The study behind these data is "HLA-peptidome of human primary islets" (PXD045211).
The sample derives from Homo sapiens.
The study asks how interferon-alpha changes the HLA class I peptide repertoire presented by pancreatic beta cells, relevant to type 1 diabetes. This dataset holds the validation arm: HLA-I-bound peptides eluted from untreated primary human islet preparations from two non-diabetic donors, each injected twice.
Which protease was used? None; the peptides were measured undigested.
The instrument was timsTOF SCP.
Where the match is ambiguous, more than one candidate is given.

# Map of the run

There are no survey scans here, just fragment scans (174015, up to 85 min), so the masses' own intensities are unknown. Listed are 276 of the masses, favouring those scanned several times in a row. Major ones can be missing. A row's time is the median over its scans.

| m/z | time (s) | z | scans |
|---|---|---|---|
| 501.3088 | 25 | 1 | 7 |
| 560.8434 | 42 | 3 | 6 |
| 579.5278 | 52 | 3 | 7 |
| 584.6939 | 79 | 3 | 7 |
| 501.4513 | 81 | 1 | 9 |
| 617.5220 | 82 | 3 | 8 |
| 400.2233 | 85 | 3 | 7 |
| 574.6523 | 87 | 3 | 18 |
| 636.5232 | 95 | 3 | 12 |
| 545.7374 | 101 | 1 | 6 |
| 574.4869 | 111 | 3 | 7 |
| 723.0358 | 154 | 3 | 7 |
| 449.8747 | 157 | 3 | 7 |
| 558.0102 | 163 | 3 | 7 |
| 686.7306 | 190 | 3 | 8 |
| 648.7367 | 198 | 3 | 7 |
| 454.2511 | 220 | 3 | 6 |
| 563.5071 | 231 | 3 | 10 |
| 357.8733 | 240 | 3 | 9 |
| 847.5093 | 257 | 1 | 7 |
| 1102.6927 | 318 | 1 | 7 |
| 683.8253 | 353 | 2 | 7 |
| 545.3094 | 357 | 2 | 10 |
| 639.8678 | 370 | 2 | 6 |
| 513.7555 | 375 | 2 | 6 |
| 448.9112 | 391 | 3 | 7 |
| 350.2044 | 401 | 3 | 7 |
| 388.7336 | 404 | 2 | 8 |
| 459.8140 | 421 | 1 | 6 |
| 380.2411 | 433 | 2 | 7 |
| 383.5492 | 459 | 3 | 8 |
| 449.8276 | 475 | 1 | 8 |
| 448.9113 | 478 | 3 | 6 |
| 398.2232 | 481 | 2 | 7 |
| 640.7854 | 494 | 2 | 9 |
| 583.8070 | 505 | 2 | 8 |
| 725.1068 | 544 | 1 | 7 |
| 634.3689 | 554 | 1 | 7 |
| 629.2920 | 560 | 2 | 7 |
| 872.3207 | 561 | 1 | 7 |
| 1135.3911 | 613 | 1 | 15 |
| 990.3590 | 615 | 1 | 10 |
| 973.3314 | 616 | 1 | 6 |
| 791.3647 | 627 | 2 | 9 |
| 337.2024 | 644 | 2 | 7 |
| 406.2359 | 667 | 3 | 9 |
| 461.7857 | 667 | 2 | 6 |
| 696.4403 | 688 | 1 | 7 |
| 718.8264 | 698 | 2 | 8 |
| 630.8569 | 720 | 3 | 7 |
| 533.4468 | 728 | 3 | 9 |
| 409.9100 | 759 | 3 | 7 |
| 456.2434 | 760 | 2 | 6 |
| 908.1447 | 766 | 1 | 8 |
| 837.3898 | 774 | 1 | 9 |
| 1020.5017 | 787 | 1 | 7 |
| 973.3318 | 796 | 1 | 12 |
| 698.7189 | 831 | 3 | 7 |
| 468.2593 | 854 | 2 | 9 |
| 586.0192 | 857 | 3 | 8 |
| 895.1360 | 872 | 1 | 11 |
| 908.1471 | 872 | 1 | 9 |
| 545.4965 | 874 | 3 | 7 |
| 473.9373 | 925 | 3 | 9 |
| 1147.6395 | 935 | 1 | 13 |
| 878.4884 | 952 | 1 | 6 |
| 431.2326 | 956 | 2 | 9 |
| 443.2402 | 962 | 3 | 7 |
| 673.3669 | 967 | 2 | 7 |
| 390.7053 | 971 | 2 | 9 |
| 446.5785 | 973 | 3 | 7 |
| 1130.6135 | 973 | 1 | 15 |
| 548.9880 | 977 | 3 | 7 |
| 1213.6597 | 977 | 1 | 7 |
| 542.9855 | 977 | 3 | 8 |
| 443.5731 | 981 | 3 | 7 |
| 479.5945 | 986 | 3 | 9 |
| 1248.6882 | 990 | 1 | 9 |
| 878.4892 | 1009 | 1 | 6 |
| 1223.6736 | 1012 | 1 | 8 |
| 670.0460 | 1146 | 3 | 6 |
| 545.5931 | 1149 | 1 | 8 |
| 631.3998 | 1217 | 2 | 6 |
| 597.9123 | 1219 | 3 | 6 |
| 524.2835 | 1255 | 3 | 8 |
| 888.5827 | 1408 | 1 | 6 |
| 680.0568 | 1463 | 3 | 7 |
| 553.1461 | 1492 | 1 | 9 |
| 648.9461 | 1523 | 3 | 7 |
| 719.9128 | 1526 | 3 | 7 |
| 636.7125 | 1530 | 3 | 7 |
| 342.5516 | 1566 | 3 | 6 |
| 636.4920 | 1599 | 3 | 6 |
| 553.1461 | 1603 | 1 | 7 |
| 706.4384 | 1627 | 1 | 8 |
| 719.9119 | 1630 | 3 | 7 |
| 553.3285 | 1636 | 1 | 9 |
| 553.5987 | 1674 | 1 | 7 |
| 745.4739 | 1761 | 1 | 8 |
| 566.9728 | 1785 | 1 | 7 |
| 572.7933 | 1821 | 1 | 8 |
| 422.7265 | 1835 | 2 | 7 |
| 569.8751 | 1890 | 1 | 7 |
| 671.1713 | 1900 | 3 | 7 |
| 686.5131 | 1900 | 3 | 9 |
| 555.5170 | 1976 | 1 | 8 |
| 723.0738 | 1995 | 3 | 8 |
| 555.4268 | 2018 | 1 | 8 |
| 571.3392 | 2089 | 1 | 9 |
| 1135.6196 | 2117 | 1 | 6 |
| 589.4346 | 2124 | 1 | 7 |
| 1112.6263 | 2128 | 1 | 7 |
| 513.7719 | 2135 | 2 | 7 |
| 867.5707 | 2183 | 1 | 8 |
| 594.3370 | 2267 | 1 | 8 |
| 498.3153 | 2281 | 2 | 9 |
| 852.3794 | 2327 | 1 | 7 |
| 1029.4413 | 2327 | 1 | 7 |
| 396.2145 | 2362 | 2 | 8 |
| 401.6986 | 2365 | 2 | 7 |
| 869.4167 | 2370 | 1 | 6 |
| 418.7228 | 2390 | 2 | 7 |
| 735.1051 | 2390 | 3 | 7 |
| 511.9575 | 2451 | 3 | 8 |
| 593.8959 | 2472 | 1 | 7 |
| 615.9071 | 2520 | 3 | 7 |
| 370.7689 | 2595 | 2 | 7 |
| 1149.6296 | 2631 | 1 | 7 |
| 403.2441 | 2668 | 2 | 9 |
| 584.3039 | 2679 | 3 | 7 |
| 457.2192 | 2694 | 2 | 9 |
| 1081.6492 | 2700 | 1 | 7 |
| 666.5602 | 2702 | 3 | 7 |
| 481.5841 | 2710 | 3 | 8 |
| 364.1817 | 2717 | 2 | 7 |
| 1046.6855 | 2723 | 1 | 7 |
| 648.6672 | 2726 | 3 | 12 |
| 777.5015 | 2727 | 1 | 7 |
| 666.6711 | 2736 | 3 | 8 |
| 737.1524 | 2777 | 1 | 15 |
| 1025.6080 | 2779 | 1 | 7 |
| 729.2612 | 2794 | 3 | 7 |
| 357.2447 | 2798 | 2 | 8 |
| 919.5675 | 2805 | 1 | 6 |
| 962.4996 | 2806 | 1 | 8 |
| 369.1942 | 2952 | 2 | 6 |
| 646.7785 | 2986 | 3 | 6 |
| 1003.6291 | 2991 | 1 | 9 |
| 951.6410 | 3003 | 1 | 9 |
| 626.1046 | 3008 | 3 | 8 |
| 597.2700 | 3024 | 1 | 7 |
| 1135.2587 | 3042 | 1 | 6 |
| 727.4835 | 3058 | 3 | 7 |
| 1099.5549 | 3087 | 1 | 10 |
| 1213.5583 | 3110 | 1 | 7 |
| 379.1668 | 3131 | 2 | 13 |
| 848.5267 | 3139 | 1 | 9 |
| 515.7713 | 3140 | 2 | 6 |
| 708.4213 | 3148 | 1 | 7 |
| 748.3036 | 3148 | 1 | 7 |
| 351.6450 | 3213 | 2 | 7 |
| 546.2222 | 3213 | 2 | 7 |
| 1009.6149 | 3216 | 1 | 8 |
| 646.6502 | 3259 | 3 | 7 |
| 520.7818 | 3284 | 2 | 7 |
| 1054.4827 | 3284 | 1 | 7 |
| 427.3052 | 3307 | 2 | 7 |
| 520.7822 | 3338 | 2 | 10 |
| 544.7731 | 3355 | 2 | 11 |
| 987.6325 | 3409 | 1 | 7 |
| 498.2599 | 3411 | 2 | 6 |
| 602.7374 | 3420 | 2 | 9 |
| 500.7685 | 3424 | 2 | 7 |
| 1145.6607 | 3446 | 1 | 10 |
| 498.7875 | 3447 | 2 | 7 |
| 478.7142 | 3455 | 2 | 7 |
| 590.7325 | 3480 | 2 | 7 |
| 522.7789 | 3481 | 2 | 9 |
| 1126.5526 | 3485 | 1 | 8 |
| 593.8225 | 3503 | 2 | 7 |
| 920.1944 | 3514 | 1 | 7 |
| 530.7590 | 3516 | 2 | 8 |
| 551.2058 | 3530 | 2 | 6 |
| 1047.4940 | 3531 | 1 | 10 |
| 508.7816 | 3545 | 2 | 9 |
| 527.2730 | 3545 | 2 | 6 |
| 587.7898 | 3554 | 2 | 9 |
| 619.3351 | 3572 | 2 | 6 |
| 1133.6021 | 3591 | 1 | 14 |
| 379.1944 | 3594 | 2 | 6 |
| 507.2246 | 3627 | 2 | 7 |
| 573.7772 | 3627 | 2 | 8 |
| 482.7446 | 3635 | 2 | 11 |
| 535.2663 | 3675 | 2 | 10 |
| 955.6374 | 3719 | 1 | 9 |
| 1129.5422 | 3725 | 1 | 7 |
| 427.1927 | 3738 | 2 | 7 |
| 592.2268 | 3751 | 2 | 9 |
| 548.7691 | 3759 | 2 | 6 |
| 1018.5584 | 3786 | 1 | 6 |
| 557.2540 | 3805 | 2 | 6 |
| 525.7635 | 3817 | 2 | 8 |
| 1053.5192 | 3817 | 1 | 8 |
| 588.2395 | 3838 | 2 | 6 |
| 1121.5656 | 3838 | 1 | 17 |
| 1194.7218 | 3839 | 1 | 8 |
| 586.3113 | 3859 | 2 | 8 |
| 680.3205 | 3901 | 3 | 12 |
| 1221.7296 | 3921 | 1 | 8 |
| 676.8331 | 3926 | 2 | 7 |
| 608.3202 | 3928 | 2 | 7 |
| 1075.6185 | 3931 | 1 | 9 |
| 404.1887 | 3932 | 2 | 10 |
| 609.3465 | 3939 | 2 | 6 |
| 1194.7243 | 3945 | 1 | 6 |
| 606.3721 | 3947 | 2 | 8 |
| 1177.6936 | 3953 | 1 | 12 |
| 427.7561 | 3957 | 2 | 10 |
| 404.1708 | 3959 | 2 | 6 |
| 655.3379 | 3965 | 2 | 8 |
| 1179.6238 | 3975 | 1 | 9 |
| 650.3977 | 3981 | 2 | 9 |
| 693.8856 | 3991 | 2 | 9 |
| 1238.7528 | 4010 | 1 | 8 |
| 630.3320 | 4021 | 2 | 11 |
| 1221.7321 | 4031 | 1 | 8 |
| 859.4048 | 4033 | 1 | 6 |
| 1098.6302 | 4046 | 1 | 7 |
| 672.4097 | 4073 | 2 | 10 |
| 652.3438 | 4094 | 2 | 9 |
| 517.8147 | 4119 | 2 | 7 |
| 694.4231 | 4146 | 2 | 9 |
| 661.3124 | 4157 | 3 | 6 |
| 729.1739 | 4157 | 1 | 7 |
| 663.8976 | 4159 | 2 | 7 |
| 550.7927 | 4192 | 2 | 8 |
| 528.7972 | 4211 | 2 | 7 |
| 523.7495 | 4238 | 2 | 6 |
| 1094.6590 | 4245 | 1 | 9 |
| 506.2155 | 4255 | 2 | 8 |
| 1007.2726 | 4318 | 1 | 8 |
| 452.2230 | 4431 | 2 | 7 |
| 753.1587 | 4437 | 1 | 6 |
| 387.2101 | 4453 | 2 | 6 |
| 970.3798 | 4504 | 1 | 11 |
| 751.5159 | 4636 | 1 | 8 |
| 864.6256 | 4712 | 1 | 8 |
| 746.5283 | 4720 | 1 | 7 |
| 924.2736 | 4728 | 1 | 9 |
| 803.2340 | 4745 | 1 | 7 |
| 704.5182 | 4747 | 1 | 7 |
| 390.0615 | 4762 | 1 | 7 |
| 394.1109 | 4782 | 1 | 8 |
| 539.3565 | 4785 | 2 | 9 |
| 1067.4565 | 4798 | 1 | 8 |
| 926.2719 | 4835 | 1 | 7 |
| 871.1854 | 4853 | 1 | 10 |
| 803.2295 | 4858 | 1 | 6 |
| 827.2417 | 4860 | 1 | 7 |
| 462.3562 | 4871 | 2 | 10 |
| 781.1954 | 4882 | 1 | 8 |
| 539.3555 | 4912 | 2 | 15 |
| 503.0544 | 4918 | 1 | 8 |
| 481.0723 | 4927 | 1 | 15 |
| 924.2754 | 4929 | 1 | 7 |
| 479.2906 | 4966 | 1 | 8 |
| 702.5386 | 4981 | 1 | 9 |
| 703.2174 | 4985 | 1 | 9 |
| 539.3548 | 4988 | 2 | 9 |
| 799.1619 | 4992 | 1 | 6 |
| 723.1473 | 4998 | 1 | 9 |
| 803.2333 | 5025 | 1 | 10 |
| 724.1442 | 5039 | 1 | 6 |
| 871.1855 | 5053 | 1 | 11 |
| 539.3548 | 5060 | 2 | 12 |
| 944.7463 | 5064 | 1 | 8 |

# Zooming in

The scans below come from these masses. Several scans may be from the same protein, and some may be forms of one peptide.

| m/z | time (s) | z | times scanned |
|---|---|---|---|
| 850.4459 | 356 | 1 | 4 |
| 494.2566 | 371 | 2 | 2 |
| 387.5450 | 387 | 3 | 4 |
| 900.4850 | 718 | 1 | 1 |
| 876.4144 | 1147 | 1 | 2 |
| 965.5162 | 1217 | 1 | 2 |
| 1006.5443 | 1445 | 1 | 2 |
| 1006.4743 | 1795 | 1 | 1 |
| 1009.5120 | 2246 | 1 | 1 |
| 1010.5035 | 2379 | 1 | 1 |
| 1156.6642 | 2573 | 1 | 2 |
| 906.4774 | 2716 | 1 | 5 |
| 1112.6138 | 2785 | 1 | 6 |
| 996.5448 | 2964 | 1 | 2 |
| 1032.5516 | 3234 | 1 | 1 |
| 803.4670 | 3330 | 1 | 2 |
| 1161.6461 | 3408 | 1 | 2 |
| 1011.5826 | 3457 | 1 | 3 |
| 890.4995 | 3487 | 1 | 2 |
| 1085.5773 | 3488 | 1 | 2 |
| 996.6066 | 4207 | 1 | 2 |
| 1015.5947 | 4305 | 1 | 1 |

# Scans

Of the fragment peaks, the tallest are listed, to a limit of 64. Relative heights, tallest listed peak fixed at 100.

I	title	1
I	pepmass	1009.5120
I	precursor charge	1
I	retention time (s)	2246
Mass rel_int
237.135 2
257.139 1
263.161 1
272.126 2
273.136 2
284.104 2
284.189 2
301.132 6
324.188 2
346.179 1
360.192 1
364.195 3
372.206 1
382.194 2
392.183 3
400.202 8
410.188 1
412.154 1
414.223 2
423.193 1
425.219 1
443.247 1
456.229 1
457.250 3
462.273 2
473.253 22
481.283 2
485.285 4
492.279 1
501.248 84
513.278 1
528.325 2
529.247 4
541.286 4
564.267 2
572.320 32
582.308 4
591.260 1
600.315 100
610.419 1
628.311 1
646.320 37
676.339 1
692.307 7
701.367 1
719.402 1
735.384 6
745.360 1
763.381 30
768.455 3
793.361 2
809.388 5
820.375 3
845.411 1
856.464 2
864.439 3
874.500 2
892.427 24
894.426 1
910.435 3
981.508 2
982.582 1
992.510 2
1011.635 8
What each peak is: 410.188 is y3, 646.320 is y5, 809.388 is y6, 364.195 is b3, 501.248 is b4, 600.315 is b5, 763.381 is b6, 892.427 is b7, 392.183 is y3-H2O, 628.311 is y5-H2O, 582.308 is b5-H2O, 745.360 is b6-H2O, 473.253 is a4, 572.320 is a5, 735.384 is a6, 864.439 is a7, 237.135 is HV internal, 273.136 is YH-CO internal, 301.132 is YH internal, 400.202 is YHV internal, 513.278 is LYHV internal, 529.247 is HVYE internal
Likeliest peptide: SLYHVYEV [99%]

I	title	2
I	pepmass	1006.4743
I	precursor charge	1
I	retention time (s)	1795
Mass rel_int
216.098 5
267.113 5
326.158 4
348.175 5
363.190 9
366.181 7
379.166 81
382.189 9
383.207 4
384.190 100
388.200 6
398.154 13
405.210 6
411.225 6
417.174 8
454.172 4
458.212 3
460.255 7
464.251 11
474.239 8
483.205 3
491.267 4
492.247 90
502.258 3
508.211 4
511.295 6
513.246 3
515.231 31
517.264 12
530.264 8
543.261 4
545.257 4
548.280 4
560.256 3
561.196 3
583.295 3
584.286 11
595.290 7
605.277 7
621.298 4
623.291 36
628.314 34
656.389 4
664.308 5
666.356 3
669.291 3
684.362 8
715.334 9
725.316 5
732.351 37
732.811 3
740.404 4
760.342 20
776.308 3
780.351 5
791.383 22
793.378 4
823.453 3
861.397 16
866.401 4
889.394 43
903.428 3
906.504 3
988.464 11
What each peak is: 384.190 is y3, 515.231 is y4, 628.314 is y5, 791.383 is y6, 216.098 is b2, 379.166 is b3, 492.247 is b4, 623.291 is b5, 760.342 is b6, 889.394 is b7, 366.181 is y3-H2O, 474.239 is b4-H2O, 605.277 is b5-H2O, 464.251 is a4, 595.290 is a5, 732.351 is a6, 861.397 is a7, 988.464 is parent-H2O, 267.113 is HE internal, 382.189 is LMH internal, 398.154 is MHE internal, 405.210 is QYL internal, 545.257 is YLMH internal
Likeliest peptide: SQYLMHEV [99%]

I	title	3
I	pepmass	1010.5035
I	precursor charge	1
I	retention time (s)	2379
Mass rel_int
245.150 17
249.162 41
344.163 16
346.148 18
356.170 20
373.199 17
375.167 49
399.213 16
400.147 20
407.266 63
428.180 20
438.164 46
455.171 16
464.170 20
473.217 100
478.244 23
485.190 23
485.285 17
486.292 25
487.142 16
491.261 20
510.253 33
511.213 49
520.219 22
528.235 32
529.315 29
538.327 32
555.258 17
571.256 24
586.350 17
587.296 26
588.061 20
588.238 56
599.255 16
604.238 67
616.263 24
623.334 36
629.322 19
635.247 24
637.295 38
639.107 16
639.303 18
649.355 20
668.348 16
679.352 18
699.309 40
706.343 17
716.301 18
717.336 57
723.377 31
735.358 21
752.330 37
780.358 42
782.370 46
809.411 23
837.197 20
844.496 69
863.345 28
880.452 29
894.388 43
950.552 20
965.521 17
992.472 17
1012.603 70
What each peak is: 407.266 is y3, 538.327 is y4, 344.163 is b3, 473.217 is b4, 604.238 is b5, 717.336 is b6, 649.355 is y5-H2O, 455.171 is b4-H2O, 699.309 is b6-H2O, 992.472 is parent-H2O
Likeliest peptide: TQNEMIFK [98%]

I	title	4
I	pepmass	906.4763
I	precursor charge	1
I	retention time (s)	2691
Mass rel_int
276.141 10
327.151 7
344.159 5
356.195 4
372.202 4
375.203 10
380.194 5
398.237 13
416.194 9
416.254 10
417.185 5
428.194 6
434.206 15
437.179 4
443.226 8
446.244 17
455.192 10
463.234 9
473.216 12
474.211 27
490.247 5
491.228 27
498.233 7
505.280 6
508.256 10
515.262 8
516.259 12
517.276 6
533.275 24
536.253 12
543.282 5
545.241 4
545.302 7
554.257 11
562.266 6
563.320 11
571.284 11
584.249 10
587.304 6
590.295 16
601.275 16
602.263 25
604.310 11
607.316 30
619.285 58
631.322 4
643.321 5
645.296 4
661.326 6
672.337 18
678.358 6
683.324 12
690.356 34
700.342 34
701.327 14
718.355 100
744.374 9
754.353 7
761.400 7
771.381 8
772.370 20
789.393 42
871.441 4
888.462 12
What each peak is: 416.254 is y4, 563.320 is y5, 344.159 is b4, 491.228 is b5, 619.285 is b6, 718.355 is b7, 789.393 is b8, 398.237 is y4-H2O, 473.216 is b5-H2O, 601.275 is b6-H2O, 602.263 is b6-NH3, 700.342 is b7-H2O, 701.327 is b7-NH3, 771.381 is b8-H2O, 772.370 is b8-NH3, 463.234 is a5, 690.356 is a7, 761.400 is a8, 888.462 is parent-H2O, 375.203 is FQV internal, 434.206 is QSAF internal, 446.244 is AFQV internal
Likeliest peptide: GQSAFQVAV [98%]

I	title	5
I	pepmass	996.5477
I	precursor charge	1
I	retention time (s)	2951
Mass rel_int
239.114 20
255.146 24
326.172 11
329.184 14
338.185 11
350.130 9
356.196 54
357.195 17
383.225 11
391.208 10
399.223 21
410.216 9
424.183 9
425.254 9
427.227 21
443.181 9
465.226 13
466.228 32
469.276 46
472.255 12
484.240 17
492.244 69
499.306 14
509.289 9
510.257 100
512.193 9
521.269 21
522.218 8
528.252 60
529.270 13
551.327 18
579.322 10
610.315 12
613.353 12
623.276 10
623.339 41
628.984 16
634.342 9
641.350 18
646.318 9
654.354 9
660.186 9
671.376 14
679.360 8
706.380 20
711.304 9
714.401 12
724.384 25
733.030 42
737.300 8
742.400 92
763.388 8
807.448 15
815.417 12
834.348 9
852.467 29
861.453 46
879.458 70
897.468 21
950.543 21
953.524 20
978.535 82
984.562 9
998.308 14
What each peak is: 255.146 is y2, 356.196 is y3, 469.276 is y4, 671.376 is y6, 326.172 is b3, 427.227 is b4, 641.350 is b6, 742.400 is b7, 879.458 is b8, 338.185 is y3-H2O, 510.257 is b5-H2O, 623.339 is b6-H2O, 724.384 is b7-H2O, 861.453 is b8-H2O, 399.223 is a4, 613.353 is a6, 714.401 is a7, 978.535 is parent-H2O, 239.114 is TH internal, 357.195 is y3 iso1
Likeliest peptide: [-17.0265]-QLTTTITHV [99%]

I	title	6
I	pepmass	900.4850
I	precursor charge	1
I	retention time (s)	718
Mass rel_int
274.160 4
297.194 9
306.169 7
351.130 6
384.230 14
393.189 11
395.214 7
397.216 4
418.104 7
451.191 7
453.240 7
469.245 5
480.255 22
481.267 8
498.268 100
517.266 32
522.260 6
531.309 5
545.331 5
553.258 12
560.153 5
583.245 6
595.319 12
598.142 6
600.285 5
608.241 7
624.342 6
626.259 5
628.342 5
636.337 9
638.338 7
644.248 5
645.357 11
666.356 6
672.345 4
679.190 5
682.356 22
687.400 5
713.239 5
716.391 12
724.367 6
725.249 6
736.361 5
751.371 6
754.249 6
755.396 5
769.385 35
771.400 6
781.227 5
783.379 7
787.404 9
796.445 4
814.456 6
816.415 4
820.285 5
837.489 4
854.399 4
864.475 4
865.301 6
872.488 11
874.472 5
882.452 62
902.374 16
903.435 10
What each peak is: 306.169 is y3, 517.266 is y5, 645.357 is y6, 716.391 is y7, 384.230 is b4, 498.268 is b5, 595.319 is b6, 682.356 is b7, 769.385 is b8, 628.342 is y6-NH3, 480.255 is b5-H2O, 751.371 is b8-H2O, 882.452 is parent-H2O, 297.194 is PAK internal, 481.267 is b5-H2O iso1
Likeliest peptide: SPAKNPSSL [99%]

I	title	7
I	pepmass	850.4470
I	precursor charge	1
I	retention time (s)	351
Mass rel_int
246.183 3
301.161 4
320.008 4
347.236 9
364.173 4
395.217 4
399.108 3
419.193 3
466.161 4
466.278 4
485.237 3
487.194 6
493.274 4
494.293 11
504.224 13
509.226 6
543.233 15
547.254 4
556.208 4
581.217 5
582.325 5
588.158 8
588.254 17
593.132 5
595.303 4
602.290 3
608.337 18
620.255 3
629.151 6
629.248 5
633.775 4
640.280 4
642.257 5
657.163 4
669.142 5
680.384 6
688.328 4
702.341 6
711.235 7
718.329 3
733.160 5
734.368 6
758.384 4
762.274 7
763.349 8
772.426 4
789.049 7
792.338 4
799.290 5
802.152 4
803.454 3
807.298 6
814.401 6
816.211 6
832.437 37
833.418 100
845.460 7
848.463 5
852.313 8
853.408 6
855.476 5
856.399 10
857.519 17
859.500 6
What each peak is: 246.183 is y2, 347.236 is y3, 494.293 is y4, 608.337 is y6, 504.224 is b5, 487.194 is b5-NH3, 588.254 is b6-NH3, 832.437 is parent-H2O, 833.418 is parent-NH3
Likeliest peptide: QNGGFTKV [90%]

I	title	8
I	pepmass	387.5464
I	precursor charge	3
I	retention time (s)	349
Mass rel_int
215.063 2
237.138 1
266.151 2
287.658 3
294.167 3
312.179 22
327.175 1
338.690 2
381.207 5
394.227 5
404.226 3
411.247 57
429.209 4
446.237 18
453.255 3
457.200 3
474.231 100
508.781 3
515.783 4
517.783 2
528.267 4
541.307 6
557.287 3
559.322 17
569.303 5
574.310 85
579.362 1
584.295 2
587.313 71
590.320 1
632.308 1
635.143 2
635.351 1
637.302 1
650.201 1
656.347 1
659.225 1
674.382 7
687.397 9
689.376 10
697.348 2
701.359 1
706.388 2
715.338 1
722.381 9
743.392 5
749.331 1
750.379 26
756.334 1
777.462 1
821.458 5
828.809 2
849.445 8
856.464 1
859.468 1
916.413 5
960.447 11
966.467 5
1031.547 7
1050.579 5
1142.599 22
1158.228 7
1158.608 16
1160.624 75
What each peak is: 312.179 is y2, 411.247 is y3, 574.310 is y4, 287.658 is y4^2+, 687.397 is y5, 474.231 is b4, 587.313 is b5, 294.167 is b5^2+, 750.379 is b6, 849.445 is b7, 394.227 is y3-NH3, 557.287 is y4-NH3, 327.175 is b3-H2O, 457.200 is b4-NH3, 569.303 is b5-H2O, 446.237 is a4, 559.322 is a5, 722.381 is a6, 821.458 is a7, 1160.624 is parent, 237.138 is VH internal
Likeliest peptide: RTSEIYVHR [99%]

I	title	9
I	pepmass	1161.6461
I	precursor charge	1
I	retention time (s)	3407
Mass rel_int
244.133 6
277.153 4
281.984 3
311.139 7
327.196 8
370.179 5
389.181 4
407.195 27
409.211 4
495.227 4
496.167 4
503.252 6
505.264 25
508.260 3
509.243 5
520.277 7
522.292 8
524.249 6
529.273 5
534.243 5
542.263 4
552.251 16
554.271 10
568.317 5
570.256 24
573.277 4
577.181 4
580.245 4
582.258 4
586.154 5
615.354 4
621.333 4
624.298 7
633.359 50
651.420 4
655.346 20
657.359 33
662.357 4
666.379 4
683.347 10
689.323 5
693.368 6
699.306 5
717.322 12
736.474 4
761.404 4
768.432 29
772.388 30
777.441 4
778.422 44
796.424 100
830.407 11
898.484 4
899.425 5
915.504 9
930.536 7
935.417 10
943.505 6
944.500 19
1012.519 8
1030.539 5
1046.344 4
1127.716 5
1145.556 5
What each peak is: 529.273 is y4, 657.359 is y5, 772.388 is y6, 505.264 is b4, 633.359 is b5, 796.424 is b6, 943.505 is b7, 1030.539 is b8, 615.354 is b5-H2O, 778.422 is b6-H2O, 1012.519 is b8-H2O, 768.432 is a6, 915.504 is a7, 244.133 is DK internal, 277.153 is LY internal, 311.139 is YF internal, 407.195 is YDK internal, 520.277 is LYDK internal, 570.256 is YDKY internal
Likeliest peptide: ILYDKYFSL [90%]

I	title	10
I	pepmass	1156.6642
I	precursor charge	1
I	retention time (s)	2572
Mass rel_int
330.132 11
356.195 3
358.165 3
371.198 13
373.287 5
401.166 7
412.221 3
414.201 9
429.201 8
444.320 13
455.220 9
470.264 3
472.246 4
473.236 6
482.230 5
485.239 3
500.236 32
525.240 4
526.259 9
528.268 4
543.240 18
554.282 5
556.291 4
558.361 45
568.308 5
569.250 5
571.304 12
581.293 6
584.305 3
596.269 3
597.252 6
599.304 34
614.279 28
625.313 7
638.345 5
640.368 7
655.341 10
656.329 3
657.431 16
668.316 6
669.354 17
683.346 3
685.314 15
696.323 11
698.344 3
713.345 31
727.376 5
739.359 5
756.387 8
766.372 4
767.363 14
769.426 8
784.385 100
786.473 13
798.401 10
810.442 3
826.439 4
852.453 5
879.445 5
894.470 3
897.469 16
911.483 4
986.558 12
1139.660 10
What each peak is: 444.320 is y4, 558.361 is y5, 657.431 is y6, 786.473 is y7, 986.558 is y9, 500.236 is b5, 599.304 is b6, 713.345 is b7, 784.385 is b8, 897.469 is b9, 482.230 is b5-H2O, 581.293 is b6-H2O, 696.323 is b7-NH3, 766.372 is b8-H2O, 767.363 is b8-NH3, 472.246 is a5, 571.304 is a6, 756.387 is a8, 330.132 is AEE internal, 358.165 is EEV internal, 414.201 is EVNA internal, 429.201 is VAEE internal
Likeliest peptide: AVAEEVNAILK [99%]

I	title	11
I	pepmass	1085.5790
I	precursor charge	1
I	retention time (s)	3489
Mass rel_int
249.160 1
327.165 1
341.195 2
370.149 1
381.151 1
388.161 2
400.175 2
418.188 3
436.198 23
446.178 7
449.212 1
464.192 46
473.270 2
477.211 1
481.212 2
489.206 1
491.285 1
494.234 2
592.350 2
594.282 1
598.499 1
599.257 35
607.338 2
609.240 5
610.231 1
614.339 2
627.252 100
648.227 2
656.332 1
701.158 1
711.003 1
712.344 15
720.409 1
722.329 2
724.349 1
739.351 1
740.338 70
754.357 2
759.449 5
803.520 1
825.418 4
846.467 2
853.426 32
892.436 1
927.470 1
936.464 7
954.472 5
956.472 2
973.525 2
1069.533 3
What each peak is: 759.449 is y6, 846.467 is y7, 464.192 is b4, 627.252 is b5, 740.338 is b6, 853.426 is b7, 954.472 is b8, 446.178 is b4-H2O, 609.240 is b5-H2O, 610.231 is b5-NH3, 722.329 is b6-H2O, 936.464 is b8-H2O, 436.198 is a4, 599.257 is a5, 712.344 is a6, 825.418 is a7, 370.149 is SHY-H2O internal, 388.161 is SHY internal, 491.285 is YILT internal
Likeliest peptide: [-17.0265]-QQSHYILTL [99%]

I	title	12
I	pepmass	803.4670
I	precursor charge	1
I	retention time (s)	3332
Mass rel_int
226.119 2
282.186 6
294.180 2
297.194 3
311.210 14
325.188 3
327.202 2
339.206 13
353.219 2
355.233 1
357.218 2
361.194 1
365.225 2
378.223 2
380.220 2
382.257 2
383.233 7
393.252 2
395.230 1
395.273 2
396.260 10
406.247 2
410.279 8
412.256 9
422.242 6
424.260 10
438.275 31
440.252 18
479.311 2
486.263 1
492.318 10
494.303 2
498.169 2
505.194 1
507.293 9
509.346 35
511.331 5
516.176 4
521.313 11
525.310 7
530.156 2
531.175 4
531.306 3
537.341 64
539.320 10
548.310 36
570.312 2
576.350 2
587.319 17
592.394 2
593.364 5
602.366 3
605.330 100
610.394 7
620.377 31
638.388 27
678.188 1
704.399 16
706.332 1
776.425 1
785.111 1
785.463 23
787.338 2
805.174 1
What each peak is: 380.220 is y3, 548.310 is y5, 605.330 is y6, 704.399 is y7, 353.219 is b4, 424.260 is b5, 537.341 is b6, 638.388 is b7, 587.319 is y6-H2O, 406.247 is b5-H2O, 620.377 is b7-H2O, 396.260 is a5, 509.346 is a6, 610.394 is a7, 785.463 is parent-H2O, 226.119 is GPA internal, 282.186 is PAL internal, 325.188 is VGPA internal, 339.206 is GPAL internal, 383.233 is PALT internal
Likeliest peptide: VVGPALTF [99%]

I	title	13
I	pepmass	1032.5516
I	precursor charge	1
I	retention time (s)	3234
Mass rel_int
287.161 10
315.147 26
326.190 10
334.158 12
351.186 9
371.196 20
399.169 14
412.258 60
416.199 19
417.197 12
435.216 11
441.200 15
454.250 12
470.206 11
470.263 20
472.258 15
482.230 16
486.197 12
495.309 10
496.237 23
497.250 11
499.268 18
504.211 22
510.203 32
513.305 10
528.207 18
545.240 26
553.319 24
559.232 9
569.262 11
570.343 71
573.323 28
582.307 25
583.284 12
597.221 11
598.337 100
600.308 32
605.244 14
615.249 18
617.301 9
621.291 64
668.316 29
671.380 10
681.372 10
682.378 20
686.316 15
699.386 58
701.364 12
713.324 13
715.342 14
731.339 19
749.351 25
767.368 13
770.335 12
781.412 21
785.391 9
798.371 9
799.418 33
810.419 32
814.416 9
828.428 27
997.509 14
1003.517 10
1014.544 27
What each peak is: 621.291 is y5, 749.351 is y6, 412.258 is b4, 598.337 is b5, 699.386 is b6, 828.428 is b7, 417.197 is y4-H2O, 731.339 is y6-H2O, 681.372 is b6-H2O, 810.419 is b7-H2O, 570.343 is a5, 416.199 is QWT internal, 504.211 is WTES internal, 545.240 is QWTE internal
Likeliest peptide: ALVQWTESV [99%]

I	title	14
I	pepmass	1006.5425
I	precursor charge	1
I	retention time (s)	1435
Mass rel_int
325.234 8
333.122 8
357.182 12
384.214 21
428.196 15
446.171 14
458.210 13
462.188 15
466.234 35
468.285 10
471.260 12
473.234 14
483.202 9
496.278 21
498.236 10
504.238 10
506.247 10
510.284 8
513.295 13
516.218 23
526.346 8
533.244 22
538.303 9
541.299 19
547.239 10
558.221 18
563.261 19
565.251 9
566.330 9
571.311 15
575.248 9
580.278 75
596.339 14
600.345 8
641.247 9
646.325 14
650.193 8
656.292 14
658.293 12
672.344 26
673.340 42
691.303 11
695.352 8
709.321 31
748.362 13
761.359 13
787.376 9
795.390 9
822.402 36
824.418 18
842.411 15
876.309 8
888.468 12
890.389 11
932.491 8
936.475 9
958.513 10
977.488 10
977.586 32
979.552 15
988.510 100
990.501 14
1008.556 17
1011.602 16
What each peak is: 466.234 is y4, 580.278 is y5, 709.321 is y6, 822.402 is y7, 541.299 is b5, 672.344 is b6, 691.303 is y6-H2O, 842.411 is b8-H2O, 988.510 is parent-H2O, 333.122 is NMS internal, 357.182 is IEN internal
Likeliest peptide: AIIENMSTK [99%]

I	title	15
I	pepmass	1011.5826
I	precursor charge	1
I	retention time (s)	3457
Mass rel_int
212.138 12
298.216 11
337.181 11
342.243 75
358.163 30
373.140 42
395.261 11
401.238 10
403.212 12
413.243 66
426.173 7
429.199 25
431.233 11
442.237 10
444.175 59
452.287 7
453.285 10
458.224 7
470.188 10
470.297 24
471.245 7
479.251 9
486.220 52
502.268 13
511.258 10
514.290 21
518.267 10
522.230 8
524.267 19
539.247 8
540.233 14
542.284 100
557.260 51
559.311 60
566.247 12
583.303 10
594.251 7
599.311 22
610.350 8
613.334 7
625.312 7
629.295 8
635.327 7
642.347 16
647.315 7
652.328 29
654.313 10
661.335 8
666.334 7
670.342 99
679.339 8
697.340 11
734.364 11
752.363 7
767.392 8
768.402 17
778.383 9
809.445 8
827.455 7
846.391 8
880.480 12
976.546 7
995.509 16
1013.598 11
What each peak is: 342.243 is y3, 470.297 is y4, 827.455 is y7, 298.216 is b3, 413.243 is b4, 542.284 is b5, 670.342 is b6, 767.392 is b7, 880.480 is b8, 452.287 is y4-H2O, 453.285 is y4-NH3, 697.340 is y6-NH3, 809.445 is y7-H2O, 524.267 is b5-H2O, 652.328 is b6-H2O, 514.290 is a5, 642.347 is a6, 358.163 is IDE internal, 373.140 is DEQ internal, 470.188 is DEQP internal, 471.245 is IIDE internal, 486.220 is IDEQ internal
Likeliest peptide: AIIDEQPLI [95%]

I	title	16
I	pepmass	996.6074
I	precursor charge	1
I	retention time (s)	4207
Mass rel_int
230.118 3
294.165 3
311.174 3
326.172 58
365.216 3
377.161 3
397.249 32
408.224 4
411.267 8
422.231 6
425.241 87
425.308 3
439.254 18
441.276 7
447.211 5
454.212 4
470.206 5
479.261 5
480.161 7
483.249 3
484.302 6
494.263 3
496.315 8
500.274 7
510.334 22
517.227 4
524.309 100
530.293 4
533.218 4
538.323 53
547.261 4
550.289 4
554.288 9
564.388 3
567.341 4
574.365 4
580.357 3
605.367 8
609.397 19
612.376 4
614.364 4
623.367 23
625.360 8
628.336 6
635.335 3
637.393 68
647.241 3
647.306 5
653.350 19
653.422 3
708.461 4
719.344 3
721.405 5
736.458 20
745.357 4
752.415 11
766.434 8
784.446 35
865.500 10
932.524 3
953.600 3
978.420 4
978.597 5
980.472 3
What each peak is: 784.446 is y7, 425.241 is b4, 538.323 is b5, 637.393 is b6, 736.458 is b7, 865.500 is b8, 441.276 is y4-H2O, 766.434 is y7-H2O, 397.249 is a4, 510.334 is a5, 609.397 is a6, 708.461 is a7, 978.597 is parent-H2O, 326.172 is LPD internal, 439.254 is LPDL internal, 524.309 is PDLVV internal, 653.350 is PDLVVE internal
Likeliest peptide: VLPDLVVEI [99%]

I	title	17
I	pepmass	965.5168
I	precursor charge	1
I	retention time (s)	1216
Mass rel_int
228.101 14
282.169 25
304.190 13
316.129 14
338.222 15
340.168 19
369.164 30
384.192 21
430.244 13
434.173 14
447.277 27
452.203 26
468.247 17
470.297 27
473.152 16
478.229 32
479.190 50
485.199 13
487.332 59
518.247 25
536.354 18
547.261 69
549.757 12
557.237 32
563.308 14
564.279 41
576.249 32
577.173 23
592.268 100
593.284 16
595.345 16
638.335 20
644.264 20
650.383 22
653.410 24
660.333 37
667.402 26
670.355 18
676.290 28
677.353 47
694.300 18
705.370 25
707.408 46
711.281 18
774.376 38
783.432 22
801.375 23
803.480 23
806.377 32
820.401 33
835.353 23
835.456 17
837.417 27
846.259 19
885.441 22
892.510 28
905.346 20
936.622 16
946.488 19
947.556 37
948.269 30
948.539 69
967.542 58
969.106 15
What each peak is: 487.332 is y4, 650.383 is y5, 707.408 is y6, 316.129 is b4, 479.190 is b5, 592.268 is b6, 705.370 is b7, 470.297 is y4-NH3, 801.375 is b8-H2O, 564.279 is a6
Likeliest peptide: GSNGYILNK [99%]

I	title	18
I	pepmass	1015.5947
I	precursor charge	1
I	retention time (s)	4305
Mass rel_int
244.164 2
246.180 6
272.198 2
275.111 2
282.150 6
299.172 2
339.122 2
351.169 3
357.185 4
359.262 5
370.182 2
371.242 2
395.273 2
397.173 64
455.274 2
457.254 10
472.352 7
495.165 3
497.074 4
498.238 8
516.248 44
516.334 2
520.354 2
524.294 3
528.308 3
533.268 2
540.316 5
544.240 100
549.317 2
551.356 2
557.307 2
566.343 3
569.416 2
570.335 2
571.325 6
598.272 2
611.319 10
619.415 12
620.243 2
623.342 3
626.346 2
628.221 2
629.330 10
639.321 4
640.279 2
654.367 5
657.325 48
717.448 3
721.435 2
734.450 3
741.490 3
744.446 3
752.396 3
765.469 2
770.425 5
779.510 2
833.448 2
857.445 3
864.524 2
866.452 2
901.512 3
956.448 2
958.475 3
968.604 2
What each peak is: 246.180 is y2, 359.262 is y3, 472.352 is y4, 619.415 is y5, 734.450 is y6, 282.150 is b3, 397.173 is b4, 544.240 is b5, 657.325 is b6, 770.425 is b7, 639.321 is b6-H2O, 640.279 is b6-NH3, 752.396 is b7-H2O, 516.248 is a5, 629.330 is a6
Likeliest peptide: [-17.0265]-QLGDFLIKV [99%]

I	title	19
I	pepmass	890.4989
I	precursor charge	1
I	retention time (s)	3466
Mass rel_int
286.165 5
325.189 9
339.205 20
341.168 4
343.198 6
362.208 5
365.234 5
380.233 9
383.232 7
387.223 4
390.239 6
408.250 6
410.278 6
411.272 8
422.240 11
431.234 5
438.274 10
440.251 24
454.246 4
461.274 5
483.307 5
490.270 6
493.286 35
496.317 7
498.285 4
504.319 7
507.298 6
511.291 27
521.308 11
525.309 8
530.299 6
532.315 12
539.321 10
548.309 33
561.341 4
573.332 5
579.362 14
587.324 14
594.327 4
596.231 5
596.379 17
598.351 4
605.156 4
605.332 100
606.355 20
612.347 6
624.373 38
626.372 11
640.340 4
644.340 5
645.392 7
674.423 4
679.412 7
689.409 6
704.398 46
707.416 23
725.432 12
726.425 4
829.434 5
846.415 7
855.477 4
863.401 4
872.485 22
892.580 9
Relative to scan 12, the neutral mass is about 87.03 Da heavier. Shared peaks include that scan's y5, y6 and y7. Moved by the same mass: that scan's b4 to 440.251 (b5 here), b5 to 511.291 (b6 here), b6 to 624.373 (b7 here).
What each peak is: 548.309 is y5, 605.332 is y6, 704.398 is y7, 343.198 is b4, 440.251 is b5, 511.291 is b6, 624.373 is b7, 362.208 is y3-H2O, 530.299 is y5-H2O, 587.324 is y6-H2O, 325.189 is b4-H2O, 422.240 is b5-H2O, 606.355 is b7-H2O, 707.416 is b8-H2O, 596.379 is a7, 872.485 is parent-H2O, 339.205 is GPAL internal, 383.232 is PALT internal
Likeliest peptide: SVVGPALTF [99%]

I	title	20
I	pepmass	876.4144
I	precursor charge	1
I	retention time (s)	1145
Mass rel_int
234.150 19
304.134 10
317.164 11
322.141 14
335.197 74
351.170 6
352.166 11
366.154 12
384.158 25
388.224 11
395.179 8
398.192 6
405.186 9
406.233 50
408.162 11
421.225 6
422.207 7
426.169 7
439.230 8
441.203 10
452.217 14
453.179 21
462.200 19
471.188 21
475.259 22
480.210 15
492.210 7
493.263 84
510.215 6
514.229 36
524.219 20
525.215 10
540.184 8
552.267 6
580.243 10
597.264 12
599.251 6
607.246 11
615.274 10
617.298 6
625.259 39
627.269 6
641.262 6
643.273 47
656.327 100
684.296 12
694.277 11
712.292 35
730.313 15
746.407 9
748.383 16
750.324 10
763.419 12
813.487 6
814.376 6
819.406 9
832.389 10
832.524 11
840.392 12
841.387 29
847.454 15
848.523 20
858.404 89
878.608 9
What each peak is: 234.150 is y2, 335.197 is y3, 406.233 is y4, 493.263 is y5, 656.327 is y6, 819.406 is y7, 384.158 is b3, 471.188 is b4, 643.273 is b6, 730.313 is b7, 388.224 is y4-H2O, 475.259 is y5-H2O, 453.179 is b4-H2O, 524.219 is b5-H2O, 625.259 is b6-H2O, 712.292 is b7-H2O, 615.274 is a6, 858.404 is parent-H2O, 304.134 is YSA-H2O internal, 322.141 is YSA internal, 525.215 is b5-H2O iso1
Likeliest peptide: GYYSATSK [99%]

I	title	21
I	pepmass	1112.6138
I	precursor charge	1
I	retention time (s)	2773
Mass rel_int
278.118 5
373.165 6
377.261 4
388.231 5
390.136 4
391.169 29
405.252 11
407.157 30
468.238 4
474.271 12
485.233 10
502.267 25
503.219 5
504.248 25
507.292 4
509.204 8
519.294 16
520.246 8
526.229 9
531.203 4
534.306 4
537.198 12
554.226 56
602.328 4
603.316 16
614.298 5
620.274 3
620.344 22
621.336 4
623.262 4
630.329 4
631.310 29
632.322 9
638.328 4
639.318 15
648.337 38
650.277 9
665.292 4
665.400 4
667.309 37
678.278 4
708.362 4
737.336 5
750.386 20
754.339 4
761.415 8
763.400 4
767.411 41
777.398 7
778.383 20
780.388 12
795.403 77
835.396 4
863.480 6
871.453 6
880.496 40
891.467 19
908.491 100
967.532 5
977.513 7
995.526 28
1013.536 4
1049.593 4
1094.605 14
What each peak is: 708.362 is y6, 405.252 is b3, 519.294 is b4, 648.337 is b5, 795.403 is b6, 908.491 is b7, 995.526 is b8, 502.267 is b4-NH3, 630.329 is b5-H2O, 631.310 is b5-NH3, 777.398 is b6-H2O, 778.383 is b6-NH3, 891.467 is b7-NH3, 977.513 is b8-H2O, 377.261 is a3, 620.344 is a5, 767.411 is a6, 880.496 is a7, 967.532 is a8, 1094.605 is parent-H2O, 278.118 is YN internal, 391.169 is NEF internal, 407.157 is YNE internal, 504.248 is NEFI internal, 520.246 is IYNE internal, 554.226 is YNEF internal, 632.322 is b5-NH3 iso1
Likeliest peptide: KIYNEFISV [99%]

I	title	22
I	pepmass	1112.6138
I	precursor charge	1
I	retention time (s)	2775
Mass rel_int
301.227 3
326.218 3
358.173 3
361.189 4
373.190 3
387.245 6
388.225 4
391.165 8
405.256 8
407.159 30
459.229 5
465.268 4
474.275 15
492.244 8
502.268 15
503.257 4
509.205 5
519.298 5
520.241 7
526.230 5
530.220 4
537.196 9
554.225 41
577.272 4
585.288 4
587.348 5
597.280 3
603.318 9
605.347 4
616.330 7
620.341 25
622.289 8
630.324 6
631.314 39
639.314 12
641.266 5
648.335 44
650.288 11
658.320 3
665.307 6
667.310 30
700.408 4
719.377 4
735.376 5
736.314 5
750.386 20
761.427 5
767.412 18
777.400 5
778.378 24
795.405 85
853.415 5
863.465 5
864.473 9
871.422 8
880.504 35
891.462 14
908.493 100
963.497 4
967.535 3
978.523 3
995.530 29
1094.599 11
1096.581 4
Same precursor as scan 21 and at about the same time. The peaks in common include that scan's b3, b4, b5, b6, b7 and b8.
What each peak is: 465.268 is y4, 871.422 is y7, 405.256 is b3, 519.298 is b4, 648.335 is b5, 795.405 is b6, 908.493 is b7, 995.530 is b8, 853.415 is y7-H2O, 502.268 is b4-NH3, 630.324 is b5-H2O, 631.314 is b5-NH3, 777.400 is b6-H2O, 778.378 is b6-NH3, 891.462 is b7-NH3, 978.523 is b8-NH3, 620.341 is a5, 767.412 is a6, 880.504 is a7, 967.535 is a8, 1094.599 is parent-H2O, 391.165 is NEF internal, 407.159 is YNE internal, 520.241 is IYNE internal, 554.225 is YNEF internal
Likeliest peptide: KIYNEFISV [99%]

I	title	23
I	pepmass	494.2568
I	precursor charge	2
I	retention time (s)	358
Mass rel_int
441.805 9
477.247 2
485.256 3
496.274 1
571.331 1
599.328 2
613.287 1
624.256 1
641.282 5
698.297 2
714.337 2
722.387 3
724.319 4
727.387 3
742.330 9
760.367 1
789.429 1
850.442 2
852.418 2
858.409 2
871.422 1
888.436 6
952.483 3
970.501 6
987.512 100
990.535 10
What each peak is: 722.387 is y7, 850.442 is y8, 641.282 is b6, 742.330 is b7, 624.256 is b6-NH3, 724.319 is b7-H2O, 852.418 is b8-H2O, 613.287 is a6, 714.337 is a7, 485.256 is parent-H2O^2+, 987.512 is parent
Likeliest peptide: HQNGGFTKV [99%]

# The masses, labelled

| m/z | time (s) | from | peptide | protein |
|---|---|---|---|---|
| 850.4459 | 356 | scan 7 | QNGGFTKV | WLS |
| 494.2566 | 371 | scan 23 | HQNGGFTKV | WLS |
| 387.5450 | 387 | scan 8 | RTSEIYVHR | DDX24 |
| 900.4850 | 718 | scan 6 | SPAKNPSSL | DDX24 |
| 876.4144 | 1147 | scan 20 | GYYSATSK | FAM120A |
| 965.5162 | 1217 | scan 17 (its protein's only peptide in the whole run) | GSNGYILNK | EHMT1 (rests on one peptide) |
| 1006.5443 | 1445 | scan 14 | AIIENMSTK | WLS |
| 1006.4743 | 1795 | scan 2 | SQYLMHEV | FAM120A |
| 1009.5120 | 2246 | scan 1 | SLYHVYEV | PTPRN |
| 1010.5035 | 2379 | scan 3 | TQNEMIFK | ATP9A (or a close relative) |
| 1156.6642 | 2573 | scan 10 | AVAEEVNAILK | PTPRN (or a close relative) |
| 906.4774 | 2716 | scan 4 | GQSAFQVAV | NFKBIZ |
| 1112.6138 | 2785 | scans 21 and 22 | KIYNEFISV | RGS4 |
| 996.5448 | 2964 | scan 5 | [-17.0265]-QLTTTITHV | WLS |
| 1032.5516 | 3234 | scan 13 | ALVQWTESV | ATP9A (or a close relative) |
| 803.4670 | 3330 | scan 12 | VVGPALTF | PTPRN |
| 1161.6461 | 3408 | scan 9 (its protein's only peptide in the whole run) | ILYDKYFSL | AKAP10 (rests on one peptide) |
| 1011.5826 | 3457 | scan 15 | AIIDEQPLI | LIMS1 |
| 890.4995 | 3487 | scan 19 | SVVGPALTF | PTPRN |
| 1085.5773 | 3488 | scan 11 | [-17.0265]-QQSHYILTL | RALGAPA2 |
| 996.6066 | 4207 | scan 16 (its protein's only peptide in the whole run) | VLPDLVVEI | SNX19 (rests on one peptide) |
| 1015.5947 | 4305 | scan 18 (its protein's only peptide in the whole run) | [-17.0265]-QLGDFLIKV | HARS2 (rests on one peptide) |

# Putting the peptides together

- Scans 1, 10, 12 and 19: 4 peptides of Receptor-type tyrosine-protein phosphatase-like N (PTPRN, Q16849). These scans cover residues 508-516, 830-837 and 965-975 of its 979 residues. 1 of the peptides could also come from a close relative.
- Scans 2 and 20: 2 peptides of Constitutive coactivator of PPAR-gamma-like protein 1 (FAM120A, Q9NZB2). These scans cover residues 215-222 and 326-333 of its 1118 residues.
- Scans 3 and 13: 2 peptides of Probable phospholipid-transporting ATPase IIA (ATP9A, O75110). These scans cover residues 397-404 and 504-512 of its 1047 residues. Each could also come from a close relative.
- Scans 5, 7, 14 and 23: 4 peptides of Protein wntless homolog (WLS, Q5T9L3). These scans cover residues 4-12, 225-233 and 517-525 of its 541 residues.
- Scans 6 and 8: 2 peptides of ATP-dependent RNA helicase DDX24 (DDX24, Q9GZR7). These scans cover residues 60-68 and 666-674 of its 859 residues.